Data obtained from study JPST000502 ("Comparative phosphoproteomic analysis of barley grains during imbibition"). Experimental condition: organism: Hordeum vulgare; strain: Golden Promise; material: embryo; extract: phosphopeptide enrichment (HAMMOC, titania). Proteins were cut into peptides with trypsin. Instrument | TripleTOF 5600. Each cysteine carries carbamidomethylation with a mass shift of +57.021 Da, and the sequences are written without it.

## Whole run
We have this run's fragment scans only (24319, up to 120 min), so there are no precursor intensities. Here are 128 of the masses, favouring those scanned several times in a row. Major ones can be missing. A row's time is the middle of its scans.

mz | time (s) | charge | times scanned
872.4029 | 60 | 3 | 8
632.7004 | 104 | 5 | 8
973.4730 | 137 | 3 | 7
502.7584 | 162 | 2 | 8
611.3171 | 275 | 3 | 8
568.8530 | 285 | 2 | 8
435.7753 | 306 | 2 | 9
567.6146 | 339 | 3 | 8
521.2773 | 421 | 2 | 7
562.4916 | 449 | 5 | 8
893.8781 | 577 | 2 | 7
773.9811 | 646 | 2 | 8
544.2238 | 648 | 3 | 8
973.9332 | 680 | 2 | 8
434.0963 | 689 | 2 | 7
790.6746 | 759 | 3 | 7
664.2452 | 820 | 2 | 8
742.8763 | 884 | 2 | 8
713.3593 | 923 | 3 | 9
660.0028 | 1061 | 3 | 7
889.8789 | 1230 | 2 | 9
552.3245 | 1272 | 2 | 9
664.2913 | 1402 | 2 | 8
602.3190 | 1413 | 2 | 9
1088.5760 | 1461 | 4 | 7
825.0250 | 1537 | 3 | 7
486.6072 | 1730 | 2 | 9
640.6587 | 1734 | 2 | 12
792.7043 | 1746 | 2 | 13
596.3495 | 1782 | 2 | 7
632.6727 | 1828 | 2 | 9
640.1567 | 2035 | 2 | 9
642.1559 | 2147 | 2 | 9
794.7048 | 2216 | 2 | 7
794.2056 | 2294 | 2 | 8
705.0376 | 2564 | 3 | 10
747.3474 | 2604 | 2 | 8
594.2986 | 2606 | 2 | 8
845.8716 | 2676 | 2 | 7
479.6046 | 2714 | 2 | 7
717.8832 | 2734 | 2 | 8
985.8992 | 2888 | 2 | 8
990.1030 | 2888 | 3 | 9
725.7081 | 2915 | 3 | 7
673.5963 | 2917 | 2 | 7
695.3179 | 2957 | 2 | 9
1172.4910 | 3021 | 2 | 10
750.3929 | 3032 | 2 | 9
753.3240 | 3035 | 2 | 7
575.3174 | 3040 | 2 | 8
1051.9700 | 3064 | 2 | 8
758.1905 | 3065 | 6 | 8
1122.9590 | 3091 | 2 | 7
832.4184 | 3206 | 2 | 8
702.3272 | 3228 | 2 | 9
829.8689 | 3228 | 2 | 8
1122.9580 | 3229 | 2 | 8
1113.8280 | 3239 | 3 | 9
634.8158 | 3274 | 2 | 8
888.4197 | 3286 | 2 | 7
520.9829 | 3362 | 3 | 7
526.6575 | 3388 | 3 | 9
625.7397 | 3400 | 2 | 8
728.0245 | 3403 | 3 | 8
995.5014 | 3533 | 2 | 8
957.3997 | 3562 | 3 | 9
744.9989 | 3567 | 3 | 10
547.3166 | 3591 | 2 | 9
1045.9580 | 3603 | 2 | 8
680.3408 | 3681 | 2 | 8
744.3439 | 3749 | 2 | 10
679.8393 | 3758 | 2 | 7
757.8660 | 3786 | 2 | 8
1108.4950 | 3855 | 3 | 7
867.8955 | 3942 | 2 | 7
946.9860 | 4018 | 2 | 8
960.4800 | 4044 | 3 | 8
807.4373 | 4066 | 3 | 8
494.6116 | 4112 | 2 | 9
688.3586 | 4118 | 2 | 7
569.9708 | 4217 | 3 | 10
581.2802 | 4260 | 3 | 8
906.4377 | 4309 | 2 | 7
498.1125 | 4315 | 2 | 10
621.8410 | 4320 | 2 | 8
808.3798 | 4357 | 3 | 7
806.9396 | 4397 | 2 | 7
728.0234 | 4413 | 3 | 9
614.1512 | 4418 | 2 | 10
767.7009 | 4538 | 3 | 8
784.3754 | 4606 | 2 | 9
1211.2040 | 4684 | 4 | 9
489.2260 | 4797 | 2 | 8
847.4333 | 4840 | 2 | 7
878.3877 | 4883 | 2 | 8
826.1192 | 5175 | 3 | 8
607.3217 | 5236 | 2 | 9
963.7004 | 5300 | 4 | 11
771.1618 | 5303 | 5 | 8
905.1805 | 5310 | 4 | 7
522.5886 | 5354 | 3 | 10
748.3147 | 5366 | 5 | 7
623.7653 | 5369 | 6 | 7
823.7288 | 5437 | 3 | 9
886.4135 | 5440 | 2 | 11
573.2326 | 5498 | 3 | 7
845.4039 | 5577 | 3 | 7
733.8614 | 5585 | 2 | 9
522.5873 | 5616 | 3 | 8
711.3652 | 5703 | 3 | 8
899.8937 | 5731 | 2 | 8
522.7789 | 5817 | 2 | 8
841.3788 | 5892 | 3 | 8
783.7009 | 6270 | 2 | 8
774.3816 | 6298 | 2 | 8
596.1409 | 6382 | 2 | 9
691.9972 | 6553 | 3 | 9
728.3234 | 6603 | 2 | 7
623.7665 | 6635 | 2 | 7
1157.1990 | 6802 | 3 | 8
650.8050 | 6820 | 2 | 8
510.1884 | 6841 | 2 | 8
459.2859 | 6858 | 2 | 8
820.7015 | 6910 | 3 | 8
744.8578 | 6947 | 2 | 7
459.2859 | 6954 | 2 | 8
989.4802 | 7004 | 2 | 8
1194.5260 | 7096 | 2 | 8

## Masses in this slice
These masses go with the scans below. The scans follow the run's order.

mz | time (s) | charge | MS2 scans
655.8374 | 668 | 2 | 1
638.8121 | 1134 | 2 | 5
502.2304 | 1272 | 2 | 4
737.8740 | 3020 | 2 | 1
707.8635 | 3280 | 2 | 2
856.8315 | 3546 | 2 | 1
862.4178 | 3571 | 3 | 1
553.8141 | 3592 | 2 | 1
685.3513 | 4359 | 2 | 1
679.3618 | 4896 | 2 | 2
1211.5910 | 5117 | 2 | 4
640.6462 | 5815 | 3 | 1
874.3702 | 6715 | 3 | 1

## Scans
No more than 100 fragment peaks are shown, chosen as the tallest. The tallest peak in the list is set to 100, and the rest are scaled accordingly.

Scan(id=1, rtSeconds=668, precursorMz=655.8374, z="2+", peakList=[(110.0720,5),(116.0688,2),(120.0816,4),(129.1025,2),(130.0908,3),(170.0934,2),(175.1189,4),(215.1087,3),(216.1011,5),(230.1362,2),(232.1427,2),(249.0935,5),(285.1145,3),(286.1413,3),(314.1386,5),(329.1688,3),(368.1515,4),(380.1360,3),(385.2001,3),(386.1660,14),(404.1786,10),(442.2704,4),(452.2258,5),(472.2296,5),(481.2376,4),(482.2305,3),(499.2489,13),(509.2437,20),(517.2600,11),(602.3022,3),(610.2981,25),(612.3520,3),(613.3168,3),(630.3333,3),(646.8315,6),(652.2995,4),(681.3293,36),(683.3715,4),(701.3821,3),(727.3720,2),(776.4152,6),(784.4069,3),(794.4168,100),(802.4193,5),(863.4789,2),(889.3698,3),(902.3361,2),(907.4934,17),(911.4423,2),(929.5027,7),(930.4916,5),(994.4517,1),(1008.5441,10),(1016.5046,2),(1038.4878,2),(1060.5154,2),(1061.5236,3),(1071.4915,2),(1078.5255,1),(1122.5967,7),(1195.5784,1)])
Interpretation: STNTILATGGYGR (fairly high); SSQTILATGGYGR (very low)
Another sequence also explains some of the peaks.
Peak assignments (best match): y1+ at 175.1189 | y2+ at 232.1427 | b3-H2O+ at 285.1145 | b4-H2O+ at 386.1660 | b4+ at 404.1786 | y4+ at 452.2258 | b5-H2O+ at 499.2489 | y5+ at 509.2437 | b5+ at 517.2600 | y6+ at 610.2981 | b6-NH3+ at 613.3168 | b6+ at 630.3333 | prec-H2O++ at 646.8315 | y7+ at 681.3293 | b7-H2O+ at 683.3715 | b7+ at 701.3821 | y8-H2O+ at 776.4152 | b8-H2O+ at 784.4069 | y8+ at 794.4168 | b8+ at 802.4193 | y9+ at 907.4934 | y10+ at 1008.5441 | b11-H2O+ at 1061.5236 | y11+ at 1122.5967

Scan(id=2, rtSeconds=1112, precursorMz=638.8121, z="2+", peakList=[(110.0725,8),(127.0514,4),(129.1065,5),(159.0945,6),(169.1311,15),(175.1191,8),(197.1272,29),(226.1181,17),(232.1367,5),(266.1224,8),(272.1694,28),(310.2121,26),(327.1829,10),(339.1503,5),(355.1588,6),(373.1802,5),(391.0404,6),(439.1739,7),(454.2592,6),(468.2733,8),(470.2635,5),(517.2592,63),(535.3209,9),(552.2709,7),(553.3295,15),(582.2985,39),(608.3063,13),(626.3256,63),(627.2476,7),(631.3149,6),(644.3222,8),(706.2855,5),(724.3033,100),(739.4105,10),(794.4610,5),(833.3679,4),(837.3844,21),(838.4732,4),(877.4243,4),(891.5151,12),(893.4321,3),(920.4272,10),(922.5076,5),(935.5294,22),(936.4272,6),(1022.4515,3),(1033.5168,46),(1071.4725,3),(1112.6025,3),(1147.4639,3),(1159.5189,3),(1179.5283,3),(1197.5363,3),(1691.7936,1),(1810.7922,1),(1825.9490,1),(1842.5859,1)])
Interpretation: GSVPVIPSTS(+79.97)PR (fairly high)
Peak assignments: b2-H2O+ at 127.0514 | y1+ at 175.1191 | internal VP at 197.1272 | b3-H2O+ at 226.1181 | y2+ at 272.1694 | internal PVI at 310.2121 | y3+ at 439.1739 | y9-H3PO4++ at 468.2733 | y9++ at 517.2592 | b6-H2O+ at 535.3209 | b6+ at 553.3295 | y6-H3PO4+ at 626.3256 | y5+ at 627.2476 | y6-H2O+ at 706.2855 | y6+ at 724.3033 | y7-H3PO4+ at 739.4105 | y7+ at 837.3844 | b9+ at 838.4732 | y9-H3PO4+ at 935.5294 | y9+ at 1033.5168

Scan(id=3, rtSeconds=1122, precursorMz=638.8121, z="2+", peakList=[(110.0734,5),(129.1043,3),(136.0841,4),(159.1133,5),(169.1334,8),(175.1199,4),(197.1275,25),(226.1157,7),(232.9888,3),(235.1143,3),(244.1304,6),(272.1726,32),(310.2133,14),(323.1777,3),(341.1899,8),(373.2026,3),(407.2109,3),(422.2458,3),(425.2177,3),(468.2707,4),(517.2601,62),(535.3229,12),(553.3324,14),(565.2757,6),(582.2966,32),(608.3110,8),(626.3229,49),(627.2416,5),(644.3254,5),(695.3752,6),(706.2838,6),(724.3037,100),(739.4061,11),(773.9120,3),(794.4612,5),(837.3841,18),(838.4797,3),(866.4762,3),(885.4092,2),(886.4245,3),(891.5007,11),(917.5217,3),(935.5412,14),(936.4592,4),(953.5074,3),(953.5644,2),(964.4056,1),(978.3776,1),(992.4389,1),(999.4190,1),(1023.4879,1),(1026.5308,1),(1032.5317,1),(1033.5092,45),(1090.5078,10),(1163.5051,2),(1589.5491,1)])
Interpretation: GSVPVIPSTS(+79.97)PR (very low); GSVPVIPST(+79.97)SPR (very low); GSVPVIPS(+79.97)TSPR (very low)
The fragments leave the site open.
Peak assignments (best match): internal VP-CO at 169.1334 | y1+ at 175.1199 | internal VP at 197.1275 | b3-H2O+ at 226.1157 | b3+ at 244.1304 | y2+ at 272.1726 | internal PVI at 310.2133 | b4-H2O+ at 323.1777 | y3-H3PO4+ at 341.1899 | b5-H2O+ at 422.2458 | y9-H3PO4++ at 468.2707 | y9++ at 517.2601 | b6-H2O+ at 535.3229 | b6+ at 553.3324 | y6-H3PO4+ at 626.3229 | y6+ at 724.3037 | y7-H3PO4+ at 739.4061 | y7+ at 837.3841 | b9+ at 838.4797 | y9-H3PO4+ at 935.5412 | y8+ at 936.4592 | y9+ at 1033.5092

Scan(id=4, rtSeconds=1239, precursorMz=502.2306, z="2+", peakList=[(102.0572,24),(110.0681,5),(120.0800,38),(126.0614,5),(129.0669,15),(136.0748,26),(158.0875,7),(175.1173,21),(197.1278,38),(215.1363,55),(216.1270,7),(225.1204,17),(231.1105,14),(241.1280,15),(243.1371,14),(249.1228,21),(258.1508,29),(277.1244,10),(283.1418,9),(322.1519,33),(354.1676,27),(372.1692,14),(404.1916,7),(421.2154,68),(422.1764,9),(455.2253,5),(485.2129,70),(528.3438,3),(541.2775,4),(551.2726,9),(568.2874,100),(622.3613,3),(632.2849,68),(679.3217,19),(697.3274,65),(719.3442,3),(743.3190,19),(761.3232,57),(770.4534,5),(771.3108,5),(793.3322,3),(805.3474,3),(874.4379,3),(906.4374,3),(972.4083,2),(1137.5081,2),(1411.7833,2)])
Interpretation: ELEFYM(+15.99)R (high)
Peak assignments: imm. F at 120.0800 | imm. Y at 136.0748 | y1+ at 175.1173 | a2+ at 215.1363 | b2-H2O+ at 225.1204 | y2+ at 322.1519 | b3-H2O+ at 354.1676 | b3+ at 372.1692 | y3-CH4SO+ at 421.2154 | y3+ at 485.2129 | y4-CH4SO+ at 568.2874 | y4+ at 632.2849 | y5-CH4SO+ at 697.3274 | y5-H2O+ at 743.3190 | y5+ at 761.3232

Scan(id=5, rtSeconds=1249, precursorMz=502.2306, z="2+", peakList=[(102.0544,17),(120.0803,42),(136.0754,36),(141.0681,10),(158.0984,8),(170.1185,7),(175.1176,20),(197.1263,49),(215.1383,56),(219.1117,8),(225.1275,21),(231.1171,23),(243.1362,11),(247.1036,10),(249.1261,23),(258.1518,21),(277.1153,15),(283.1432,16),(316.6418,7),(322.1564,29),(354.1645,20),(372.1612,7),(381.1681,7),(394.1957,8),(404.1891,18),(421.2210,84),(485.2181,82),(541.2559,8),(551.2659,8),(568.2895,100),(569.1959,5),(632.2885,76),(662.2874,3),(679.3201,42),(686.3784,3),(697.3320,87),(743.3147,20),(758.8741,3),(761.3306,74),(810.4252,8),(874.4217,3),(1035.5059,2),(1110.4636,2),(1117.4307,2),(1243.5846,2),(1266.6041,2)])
Same precursor as scan 4 and at about the same time. The peaks in common include that scan's y1+, y2+, y3+, y4+ and y5+.
Interpretation: ELEFYM(+15.99)R (high)
Peak assignments: a1+ at 102.0544 | imm. F at 120.0803 | imm. Y at 136.0754 | y1+ at 175.1176 | a2+ at 215.1383 | b2-H2O+ at 225.1275 | b2+ at 243.1362 | y4++ at 316.6418 | y2+ at 322.1564 | b3-H2O+ at 354.1645 | y5-H2O++ at 372.1612 | y5++ at 381.1681 | y3-CH4SO+ at 421.2210 | y3+ at 485.2181 | y4-CH4SO+ at 568.2895 | y4+ at 632.2885 | y5-CH4SO+ at 697.3320 | y5-H2O+ at 743.3147 | y5+ at 761.3306 | y6+ at 874.4217

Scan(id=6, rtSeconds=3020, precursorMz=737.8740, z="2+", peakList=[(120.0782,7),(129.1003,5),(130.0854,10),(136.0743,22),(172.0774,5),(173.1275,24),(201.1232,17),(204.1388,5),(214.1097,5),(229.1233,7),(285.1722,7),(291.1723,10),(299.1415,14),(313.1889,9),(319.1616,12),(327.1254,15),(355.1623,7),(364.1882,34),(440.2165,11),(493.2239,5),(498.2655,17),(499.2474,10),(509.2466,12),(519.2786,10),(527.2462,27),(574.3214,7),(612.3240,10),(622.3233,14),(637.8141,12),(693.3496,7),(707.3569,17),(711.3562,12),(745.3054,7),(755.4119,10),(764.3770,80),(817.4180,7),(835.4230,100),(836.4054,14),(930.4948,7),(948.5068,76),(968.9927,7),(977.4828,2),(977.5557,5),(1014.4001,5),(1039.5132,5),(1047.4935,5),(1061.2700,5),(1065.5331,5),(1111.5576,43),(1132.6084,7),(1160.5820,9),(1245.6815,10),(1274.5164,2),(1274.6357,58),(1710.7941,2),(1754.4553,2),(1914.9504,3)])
Interpretation: SIYYIAGDSLSSAK (fairly high)
Peak assignments: y1-NH3+ at 130.0854 | imm. Y at 136.0743 | a2+ at 173.1275 | b2+ at 201.1232 | b3+ at 364.1882 | internal IYY at 440.2165 | b4-H2O+ at 509.2466 | b4+ at 527.2462 | y6-H2O+ at 574.3214 | b5-H2O+ at 622.3233 | y12++ at 637.8141 | b6-H2O+ at 693.3496 | y7+ at 707.3569 | y8+ at 764.3770 | y9-H2O+ at 817.4180 | y9+ at 835.4230 | y10-H2O+ at 930.4948 | y10+ at 948.5068 | b10-H2O+ at 1065.5331 | y11+ at 1111.5576 | y12+ at 1274.6357

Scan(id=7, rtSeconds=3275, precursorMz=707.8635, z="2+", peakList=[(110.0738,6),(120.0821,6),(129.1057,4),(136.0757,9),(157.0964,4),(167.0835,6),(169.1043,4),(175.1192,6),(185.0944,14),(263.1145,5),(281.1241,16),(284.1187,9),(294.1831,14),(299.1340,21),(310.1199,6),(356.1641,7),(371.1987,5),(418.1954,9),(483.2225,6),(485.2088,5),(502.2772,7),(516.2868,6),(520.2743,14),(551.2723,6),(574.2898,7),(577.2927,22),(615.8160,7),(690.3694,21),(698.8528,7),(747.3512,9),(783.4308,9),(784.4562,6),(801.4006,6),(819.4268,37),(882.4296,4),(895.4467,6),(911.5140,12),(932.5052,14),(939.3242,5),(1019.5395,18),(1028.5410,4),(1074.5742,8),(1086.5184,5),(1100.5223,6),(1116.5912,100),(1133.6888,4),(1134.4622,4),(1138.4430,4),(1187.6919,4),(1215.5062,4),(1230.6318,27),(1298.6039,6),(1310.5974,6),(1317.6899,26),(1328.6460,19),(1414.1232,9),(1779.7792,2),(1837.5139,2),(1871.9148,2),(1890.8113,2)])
Interpretation: PSNPSIELGPEFK (high)
Peak assignments: imm. F at 120.0821 | a2+ at 157.0964 | b2-H2O+ at 167.0835 | b2+ at 185.0944 | b3-H2O+ at 281.1241 | y2+ at 294.1831 | b3+ at 299.1340 | b5+ at 483.2225 | y4+ at 520.2743 | y5+ at 577.2927 | y11++ at 615.8160 | y6+ at 690.3694 | prec-H2O++ at 698.8528 | y7-H2O+ at 801.4006 | y7+ at 819.4268 | b9+ at 895.4467 | y8+ at 932.5052 | y9+ at 1019.5395 | y10+ at 1116.5912 | y11+ at 1230.6318 | y12+ at 1317.6899

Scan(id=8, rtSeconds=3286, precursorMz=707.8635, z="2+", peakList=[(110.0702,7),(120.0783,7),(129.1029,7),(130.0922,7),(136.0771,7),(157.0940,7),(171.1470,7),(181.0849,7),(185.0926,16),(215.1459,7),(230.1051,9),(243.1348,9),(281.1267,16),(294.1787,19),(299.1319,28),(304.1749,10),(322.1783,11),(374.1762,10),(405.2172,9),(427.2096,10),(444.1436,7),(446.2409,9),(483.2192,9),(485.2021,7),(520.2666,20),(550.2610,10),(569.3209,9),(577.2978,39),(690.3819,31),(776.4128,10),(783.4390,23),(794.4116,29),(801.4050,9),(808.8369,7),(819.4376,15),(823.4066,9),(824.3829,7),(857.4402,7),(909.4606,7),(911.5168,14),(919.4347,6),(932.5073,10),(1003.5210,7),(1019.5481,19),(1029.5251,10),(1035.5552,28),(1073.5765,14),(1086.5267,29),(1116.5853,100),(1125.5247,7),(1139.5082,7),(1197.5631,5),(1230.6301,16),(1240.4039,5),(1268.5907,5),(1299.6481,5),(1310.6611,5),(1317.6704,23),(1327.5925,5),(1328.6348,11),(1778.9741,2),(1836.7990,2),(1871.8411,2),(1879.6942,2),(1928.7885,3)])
The same precursor as scan 7 and at about the same time. Recurring here: scan 7's y5+, y6+, y7+, y8+, y9+, y10+, y11+ and y12+.
Interpretation: PSNPSIELGPEFK (high)
Peak assignments: imm. F at 120.0783 | y1-H2O+ at 129.1029 | b2+ at 185.0926 | internal IE at 243.1348 | b3-H2O+ at 281.1267 | y2+ at 294.1787 | b3+ at 299.1319 | y3-H2O+ at 405.2172 | b5+ at 483.2192 | y4+ at 520.2666 | y5+ at 577.2978 | y6+ at 690.3819 | y7-H2O+ at 801.4050 | y7+ at 819.4376 | y8+ at 932.5073 | y9+ at 1019.5481 | y10+ at 1116.5853 | y11+ at 1230.6301 | b12+ at 1268.5907 | y12-H2O+ at 1299.6481 | y12+ at 1317.6704

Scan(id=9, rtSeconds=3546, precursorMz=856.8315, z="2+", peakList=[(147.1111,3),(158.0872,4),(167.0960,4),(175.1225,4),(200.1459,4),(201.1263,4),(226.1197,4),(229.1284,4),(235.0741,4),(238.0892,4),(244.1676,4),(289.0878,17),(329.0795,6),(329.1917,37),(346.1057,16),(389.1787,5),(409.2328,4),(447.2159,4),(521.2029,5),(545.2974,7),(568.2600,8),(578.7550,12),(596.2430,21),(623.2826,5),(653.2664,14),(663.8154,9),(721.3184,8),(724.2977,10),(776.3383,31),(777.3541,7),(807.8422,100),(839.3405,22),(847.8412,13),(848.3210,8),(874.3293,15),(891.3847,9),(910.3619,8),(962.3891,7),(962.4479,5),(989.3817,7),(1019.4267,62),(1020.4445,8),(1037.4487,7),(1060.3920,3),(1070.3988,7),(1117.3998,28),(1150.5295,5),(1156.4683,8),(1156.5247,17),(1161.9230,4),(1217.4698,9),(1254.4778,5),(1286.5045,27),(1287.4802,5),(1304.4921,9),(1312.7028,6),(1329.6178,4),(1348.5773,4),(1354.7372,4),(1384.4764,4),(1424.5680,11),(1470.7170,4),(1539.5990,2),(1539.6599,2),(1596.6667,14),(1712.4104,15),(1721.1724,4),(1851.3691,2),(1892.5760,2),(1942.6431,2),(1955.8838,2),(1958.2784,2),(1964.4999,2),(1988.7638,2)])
Interpretation: (+42.01)-MDGLHGADACFS(+79.97)PGR (high)
Peak assignments: b2+ at 289.0878 | y3+ at 329.1917 | b3+ at 346.1057 | y11-H3PO4++ at 578.7550 | b5+ at 596.2430 | b6+ at 653.2664 | y13-H3PO4++ at 663.8154 | y14-H3PO4++ at 721.3184 | b7+ at 724.2977 | y7-H3PO4+ at 776.3383 | prec-H3PO4++ at 807.8422 | b8+ at 839.3405 | prec-H2O++ at 847.8412 | prec-NH3++ at 848.3210 | y7+ at 874.3293 | y8-H3PO4+ at 891.3847 | b9+ at 910.3619 | y10-H3PO4+ at 1019.4267 | y9+ at 1060.3920 | b10+ at 1070.3988 | y10+ at 1117.3998 | b11+ at 1217.4698 | y11+ at 1254.4778 | b12-H3PO4+ at 1286.5045 | b12+ at 1384.4764 | y13+ at 1424.5680 | y14+ at 1539.5990

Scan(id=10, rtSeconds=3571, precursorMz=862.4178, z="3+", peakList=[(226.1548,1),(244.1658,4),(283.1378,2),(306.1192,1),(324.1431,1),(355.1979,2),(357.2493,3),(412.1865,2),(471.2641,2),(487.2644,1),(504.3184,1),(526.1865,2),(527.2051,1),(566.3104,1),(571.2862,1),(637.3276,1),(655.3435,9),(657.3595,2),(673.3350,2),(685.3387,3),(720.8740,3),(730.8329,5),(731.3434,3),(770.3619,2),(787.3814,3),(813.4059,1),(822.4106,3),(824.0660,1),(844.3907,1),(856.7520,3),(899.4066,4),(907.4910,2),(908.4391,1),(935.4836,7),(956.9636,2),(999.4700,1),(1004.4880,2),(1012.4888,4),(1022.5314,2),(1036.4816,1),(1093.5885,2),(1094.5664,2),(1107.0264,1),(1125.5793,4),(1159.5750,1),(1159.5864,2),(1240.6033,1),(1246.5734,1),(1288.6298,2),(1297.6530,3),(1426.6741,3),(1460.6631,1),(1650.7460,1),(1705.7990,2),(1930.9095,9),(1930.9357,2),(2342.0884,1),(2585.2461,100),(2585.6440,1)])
Interpretation: DRNLWHLSHEGDILEDPANEPK (fairly high); DRNLWHLSHEGDLLEDPANEPK (very low)
I/L variants: identical fragment masses.
Peak assignments (best match): y2-H2O+ at 226.1548 | y2+ at 244.1658 | internal PAN at 283.1378 | y3-H2O+ at 355.1979 | b9-H2O++ at 571.2862 | y6-H2O+ at 637.3276 | y6+ at 655.3435 | b11++ at 673.3350 | b5+ at 685.3387 | b12++ at 730.8329 | y7+ at 770.3619 | b13++ at 787.3814 | b6+ at 822.4106 | prec-NH3+++ at 856.7520 | y8+ at 899.4066 | a7+ at 907.4910 | b15++ at 908.4391 | b7+ at 935.4836 | b16-H2O++ at 956.9636 | b8-H2O+ at 1004.4880 | y9+ at 1012.4888 | b8+ at 1022.5314 | b19++ at 1107.0264 | y10+ at 1125.5793 | b9+ at 1159.5750 | y11+ at 1240.6033 | b10+ at 1288.6298 | y12+ at 1297.6530 | y13+ at 1426.6741 | b12+ at 1460.6631 | y15+ at 1650.7460 | b16+ at 1930.9095 | b20+ at 2342.0884 | prec+ at 2585.2461

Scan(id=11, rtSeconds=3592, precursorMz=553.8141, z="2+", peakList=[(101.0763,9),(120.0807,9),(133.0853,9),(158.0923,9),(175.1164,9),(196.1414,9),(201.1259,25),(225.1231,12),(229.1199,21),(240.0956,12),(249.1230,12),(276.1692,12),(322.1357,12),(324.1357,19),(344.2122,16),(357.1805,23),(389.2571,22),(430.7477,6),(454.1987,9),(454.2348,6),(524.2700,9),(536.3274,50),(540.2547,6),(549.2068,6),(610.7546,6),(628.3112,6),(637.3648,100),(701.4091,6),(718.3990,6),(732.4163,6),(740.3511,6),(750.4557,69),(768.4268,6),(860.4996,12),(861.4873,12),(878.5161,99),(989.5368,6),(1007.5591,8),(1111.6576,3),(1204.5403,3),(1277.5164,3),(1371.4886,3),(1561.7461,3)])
Interpretation: VEQLTFLTR (high)
Peak assignments: imm. F at 120.0807 | y1-NH3+ at 158.0923 | y1+ at 175.1164 | a2+ at 201.1259 | b2+ at 229.1199 | internal TF at 249.1230 | y2+ at 276.1692 | b3+ at 357.1805 | y3+ at 389.2571 | y4+ at 536.3274 | y5+ at 637.3648 | y6+ at 750.4557 | y7-H2O+ at 860.4996 | y7-NH3+ at 861.4873 | y7+ at 878.5161 | y8-H2O+ at 989.5368 | y8+ at 1007.5591

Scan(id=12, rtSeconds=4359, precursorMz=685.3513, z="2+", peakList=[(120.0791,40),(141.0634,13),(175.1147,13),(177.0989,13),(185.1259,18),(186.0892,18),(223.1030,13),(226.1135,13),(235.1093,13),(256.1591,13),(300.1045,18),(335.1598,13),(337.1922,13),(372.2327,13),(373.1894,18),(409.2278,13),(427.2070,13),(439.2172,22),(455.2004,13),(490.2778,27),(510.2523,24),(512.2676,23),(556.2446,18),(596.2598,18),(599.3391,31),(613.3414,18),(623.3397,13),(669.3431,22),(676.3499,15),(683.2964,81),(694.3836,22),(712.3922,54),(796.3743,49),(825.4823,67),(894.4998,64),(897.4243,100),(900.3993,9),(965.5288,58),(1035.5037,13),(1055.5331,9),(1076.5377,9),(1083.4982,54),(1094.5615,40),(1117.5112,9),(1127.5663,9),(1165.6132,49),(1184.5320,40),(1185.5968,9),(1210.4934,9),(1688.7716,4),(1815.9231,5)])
Interpretation: GFAEASLAIAYEK (high)
Peak assignments: imm. F at 120.0791 | a2+ at 177.0989 | y3+ at 439.2172 | y4+ at 510.2523 | y5+ at 623.3397 | prec-H2O++ at 676.3499 | y6+ at 694.3836 | y8+ at 894.4998 | y9+ at 965.5288 | b11-H2O+ at 1076.5377 | b11+ at 1094.5615 | y11+ at 1165.6132

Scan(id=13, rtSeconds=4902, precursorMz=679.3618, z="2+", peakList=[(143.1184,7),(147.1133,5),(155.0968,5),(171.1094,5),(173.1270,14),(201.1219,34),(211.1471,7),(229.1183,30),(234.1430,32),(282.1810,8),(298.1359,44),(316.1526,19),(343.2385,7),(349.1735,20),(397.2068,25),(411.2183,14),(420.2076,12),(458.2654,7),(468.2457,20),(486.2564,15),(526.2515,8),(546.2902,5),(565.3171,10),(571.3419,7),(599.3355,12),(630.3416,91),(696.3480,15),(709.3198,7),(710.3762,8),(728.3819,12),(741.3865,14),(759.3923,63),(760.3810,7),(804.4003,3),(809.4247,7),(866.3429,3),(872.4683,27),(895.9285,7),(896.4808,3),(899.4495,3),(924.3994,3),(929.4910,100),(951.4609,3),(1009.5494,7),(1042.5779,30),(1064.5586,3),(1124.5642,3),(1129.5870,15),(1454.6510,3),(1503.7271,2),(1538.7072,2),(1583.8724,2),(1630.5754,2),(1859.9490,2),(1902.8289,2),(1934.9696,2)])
Interpretation: DLSLGIEPLAN(+0.98)SK (high)
Peak assignments: y1+ at 147.1133 | a2+ at 201.1219 | b2+ at 229.1183 | y2+ at 234.1430 | internal PLA at 282.1810 | b3-H2O+ at 298.1359 | b3+ at 316.1526 | y3+ at 349.1735 | internal GIEP at 397.2068 | b4-H2O+ at 411.2183 | y4+ at 420.2076 | b5-H2O+ at 468.2457 | b5+ at 486.2564 | y11++ at 565.3171 | a6+ at 571.3419 | b6+ at 599.3355 | y6+ at 630.3416 | b7-H2O+ at 710.3762 | b7+ at 728.3819 | y7-H2O+ at 741.3865 | y7+ at 759.3923 | y8+ at 872.4683 | y9+ at 929.4910 | b10+ at 1009.5494 | y10+ at 1042.5779 | b11+ at 1124.5642

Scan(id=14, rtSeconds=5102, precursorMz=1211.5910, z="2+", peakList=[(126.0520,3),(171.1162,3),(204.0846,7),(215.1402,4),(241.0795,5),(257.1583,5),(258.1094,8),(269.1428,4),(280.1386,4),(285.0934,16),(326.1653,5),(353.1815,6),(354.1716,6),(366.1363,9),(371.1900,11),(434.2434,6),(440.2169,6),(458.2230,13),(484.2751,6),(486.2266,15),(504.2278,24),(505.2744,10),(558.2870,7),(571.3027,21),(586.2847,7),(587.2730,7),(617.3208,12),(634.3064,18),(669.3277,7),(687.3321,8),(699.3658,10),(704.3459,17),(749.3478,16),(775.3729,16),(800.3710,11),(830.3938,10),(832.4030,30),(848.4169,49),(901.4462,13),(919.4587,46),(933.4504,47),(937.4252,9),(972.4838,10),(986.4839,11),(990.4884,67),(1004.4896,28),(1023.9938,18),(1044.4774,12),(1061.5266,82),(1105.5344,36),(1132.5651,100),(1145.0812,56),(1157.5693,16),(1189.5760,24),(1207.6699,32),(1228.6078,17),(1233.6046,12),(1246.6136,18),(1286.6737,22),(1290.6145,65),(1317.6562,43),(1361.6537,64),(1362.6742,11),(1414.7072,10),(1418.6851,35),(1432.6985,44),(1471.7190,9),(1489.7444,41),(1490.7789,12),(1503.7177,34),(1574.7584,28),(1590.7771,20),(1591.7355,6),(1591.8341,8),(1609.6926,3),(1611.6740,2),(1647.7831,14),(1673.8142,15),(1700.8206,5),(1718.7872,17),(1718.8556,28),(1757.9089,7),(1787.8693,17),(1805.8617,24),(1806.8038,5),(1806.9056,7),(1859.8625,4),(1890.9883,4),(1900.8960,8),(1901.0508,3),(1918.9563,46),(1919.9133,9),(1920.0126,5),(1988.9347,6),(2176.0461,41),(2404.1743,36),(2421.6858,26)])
Interpretation: GKFTAEDVAAAAGGATATGASLQEID (high)
Peak assignments: internal QE at 258.1094 | internal LQE-H2O at 353.1815 | internal LQE at 371.1900 | b4+ at 434.2434 | internal SLQE at 458.2230 | internal LQEI at 484.2751 | y4-H2O+ at 486.2266 | y4+ at 504.2278 | b5+ at 505.2744 | b13-H2O++ at 586.2847 | y5+ at 617.3208 | y6-NH3+ at 687.3321 | y6+ at 704.3459 | b7+ at 749.3478 | y7+ at 775.3729 | b8-H2O+ at 830.3938 | y8+ at 832.4030 | b8+ at 848.4169 | b9-H2O+ at 901.4462 | b9+ at 919.4587 | y9+ at 933.4504 | b10-H2O+ at 972.4838 | y10-H2O+ at 986.4839 | b10+ at 990.4884 | y10+ at 1004.4896 | b23++ at 1023.9938 | b11+ at 1061.5266 | y11+ at 1105.5344 | b12+ at 1132.5651 | b25++ at 1145.0812 | b13+ at 1189.5760 | b14-H2O+ at 1228.6078 | y13+ at 1233.6046 | b14+ at 1246.6136 | y14+ at 1290.6145 | b15+ at 1317.6562 | y15+ at 1361.6537 | y16-H2O+ at 1414.7072 | b16+ at 1418.6851 | y16+ at 1432.6985 | b17-H2O+ at 1471.7190 | b17+ at 1489.7444 | y17+ at 1503.7177 | y18+ at 1574.7584 | b18+ at 1590.7771 | b19+ at 1647.7831 | y19+ at 1673.8142 | b20-H2O+ at 1700.8206 | b20+ at 1718.8556 | b21-H2O+ at 1787.8693 | b21+ at 1805.8617 | y21-NH3+ at 1900.8960 | b22+ at 1918.9563 | y22+ at 1988.9347 | b24+ at 2176.0461

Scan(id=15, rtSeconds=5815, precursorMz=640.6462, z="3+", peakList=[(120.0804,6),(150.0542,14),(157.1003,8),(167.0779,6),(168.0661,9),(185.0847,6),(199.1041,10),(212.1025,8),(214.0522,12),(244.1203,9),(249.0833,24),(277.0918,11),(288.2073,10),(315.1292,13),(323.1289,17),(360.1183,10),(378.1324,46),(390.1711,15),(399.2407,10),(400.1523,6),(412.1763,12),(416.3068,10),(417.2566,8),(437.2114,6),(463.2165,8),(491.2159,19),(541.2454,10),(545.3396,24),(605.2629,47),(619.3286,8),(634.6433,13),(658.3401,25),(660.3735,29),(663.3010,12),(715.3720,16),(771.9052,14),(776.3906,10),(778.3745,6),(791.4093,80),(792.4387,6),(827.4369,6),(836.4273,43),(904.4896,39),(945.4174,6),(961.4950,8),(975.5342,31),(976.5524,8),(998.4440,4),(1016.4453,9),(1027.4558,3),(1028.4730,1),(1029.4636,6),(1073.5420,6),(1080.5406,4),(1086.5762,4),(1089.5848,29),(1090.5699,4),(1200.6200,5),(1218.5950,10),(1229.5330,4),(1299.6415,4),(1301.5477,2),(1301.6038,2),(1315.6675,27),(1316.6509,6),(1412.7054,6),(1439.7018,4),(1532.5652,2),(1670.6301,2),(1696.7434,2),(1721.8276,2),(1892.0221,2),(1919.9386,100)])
Interpretation: TM(+15.99)EINPENAIMDELRK (high)
Peak assignments: internal NP at 212.1025 | internal ENA at 315.1292 | b3-H2O+ at 360.1183 | b3+ at 378.1324 | internal M(+15.99)EI at 390.1711 | b4+ at 491.2159 | y4+ at 545.3396 | b5+ at 605.2629 | prec-H2O+++ at 634.6433 | y11++ at 658.3401 | y5+ at 660.3735 | y12++ at 715.3720 | y13++ at 771.9052 | y6+ at 791.4093 | y14++ at 836.4273 | y7+ at 904.4896 | y8+ at 975.5342 | b9-H2O+ at 998.4440 | b9+ at 1016.4453 | y9+ at 1089.5848 | y10-H2O+ at 1200.6200 | y10+ at 1218.5950 | y11+ at 1315.6675 | y12-NH3+ at 1412.7054 | prec+ at 1919.9386

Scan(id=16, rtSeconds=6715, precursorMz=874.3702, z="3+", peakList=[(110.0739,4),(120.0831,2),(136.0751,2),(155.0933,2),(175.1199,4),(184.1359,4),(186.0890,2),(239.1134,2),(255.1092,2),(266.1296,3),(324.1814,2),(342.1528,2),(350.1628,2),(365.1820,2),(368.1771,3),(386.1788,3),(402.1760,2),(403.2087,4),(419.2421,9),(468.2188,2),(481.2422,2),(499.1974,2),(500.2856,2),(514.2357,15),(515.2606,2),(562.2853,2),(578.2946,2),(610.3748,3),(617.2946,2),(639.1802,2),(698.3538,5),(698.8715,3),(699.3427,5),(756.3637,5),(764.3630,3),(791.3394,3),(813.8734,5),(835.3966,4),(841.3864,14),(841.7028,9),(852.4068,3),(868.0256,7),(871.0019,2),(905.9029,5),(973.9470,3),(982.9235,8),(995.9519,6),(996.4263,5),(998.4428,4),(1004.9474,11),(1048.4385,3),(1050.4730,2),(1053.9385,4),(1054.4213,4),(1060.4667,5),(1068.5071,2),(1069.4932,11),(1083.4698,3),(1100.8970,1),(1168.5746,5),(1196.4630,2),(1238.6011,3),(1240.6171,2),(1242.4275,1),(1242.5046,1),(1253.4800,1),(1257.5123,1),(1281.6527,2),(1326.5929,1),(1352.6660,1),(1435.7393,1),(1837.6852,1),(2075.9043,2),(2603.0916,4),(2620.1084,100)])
Interpretation: FTHQPTS(+79.97)DDDDEEDRAAPQPLR picked at isotope +1 (fairly high)
Peak assignments: imm. H at 110.0739 | imm. F at 120.0831 | y1+ at 175.1199 | b3-H2O+ at 368.1771 | b3+ at 386.1788 | b4+ at 514.2357 | y5+ at 610.3748 | y13++ at 756.3637 | y20+++ at 791.3394 | y14++ at 813.8734 | prec-H3PO4+++ at 841.3864 | prec-H2O+++ at 868.0256 | y16-H3PO4++ at 905.9029 | y18-H3PO4++ at 1004.9474 | y18++ at 1053.9385 | y11+ at 1281.6527 | prec+ at 2620.1084

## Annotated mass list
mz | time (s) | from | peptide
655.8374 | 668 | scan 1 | STNTILATGGYGR
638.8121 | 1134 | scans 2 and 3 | GSVPVIPSTS(+79.97)PR
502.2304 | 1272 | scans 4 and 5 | ELEFYM(+15.99)R
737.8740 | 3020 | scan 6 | SIYYIAGDSLSSAK
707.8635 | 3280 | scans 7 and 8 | PSNPSIELGPEFK
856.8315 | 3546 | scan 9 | (+42.01)-MDGLHGADACFS(+79.97)PGR
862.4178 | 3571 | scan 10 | DRNLWHLSHEGDILEDPANEPK
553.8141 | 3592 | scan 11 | VEQLTFLTR
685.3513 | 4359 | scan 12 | GFAEASLAIAYEK
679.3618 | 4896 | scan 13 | DLSLGIEPLAN(+0.98)SK
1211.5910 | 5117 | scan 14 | GKFTAEDVAAAAGGATATGASLQEID
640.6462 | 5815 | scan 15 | TM(+15.99)EINPENAIMDELRK
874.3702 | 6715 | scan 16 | FTHQPTS(+79.97)DDDDEEDRAAPQPLR picked at isotope +1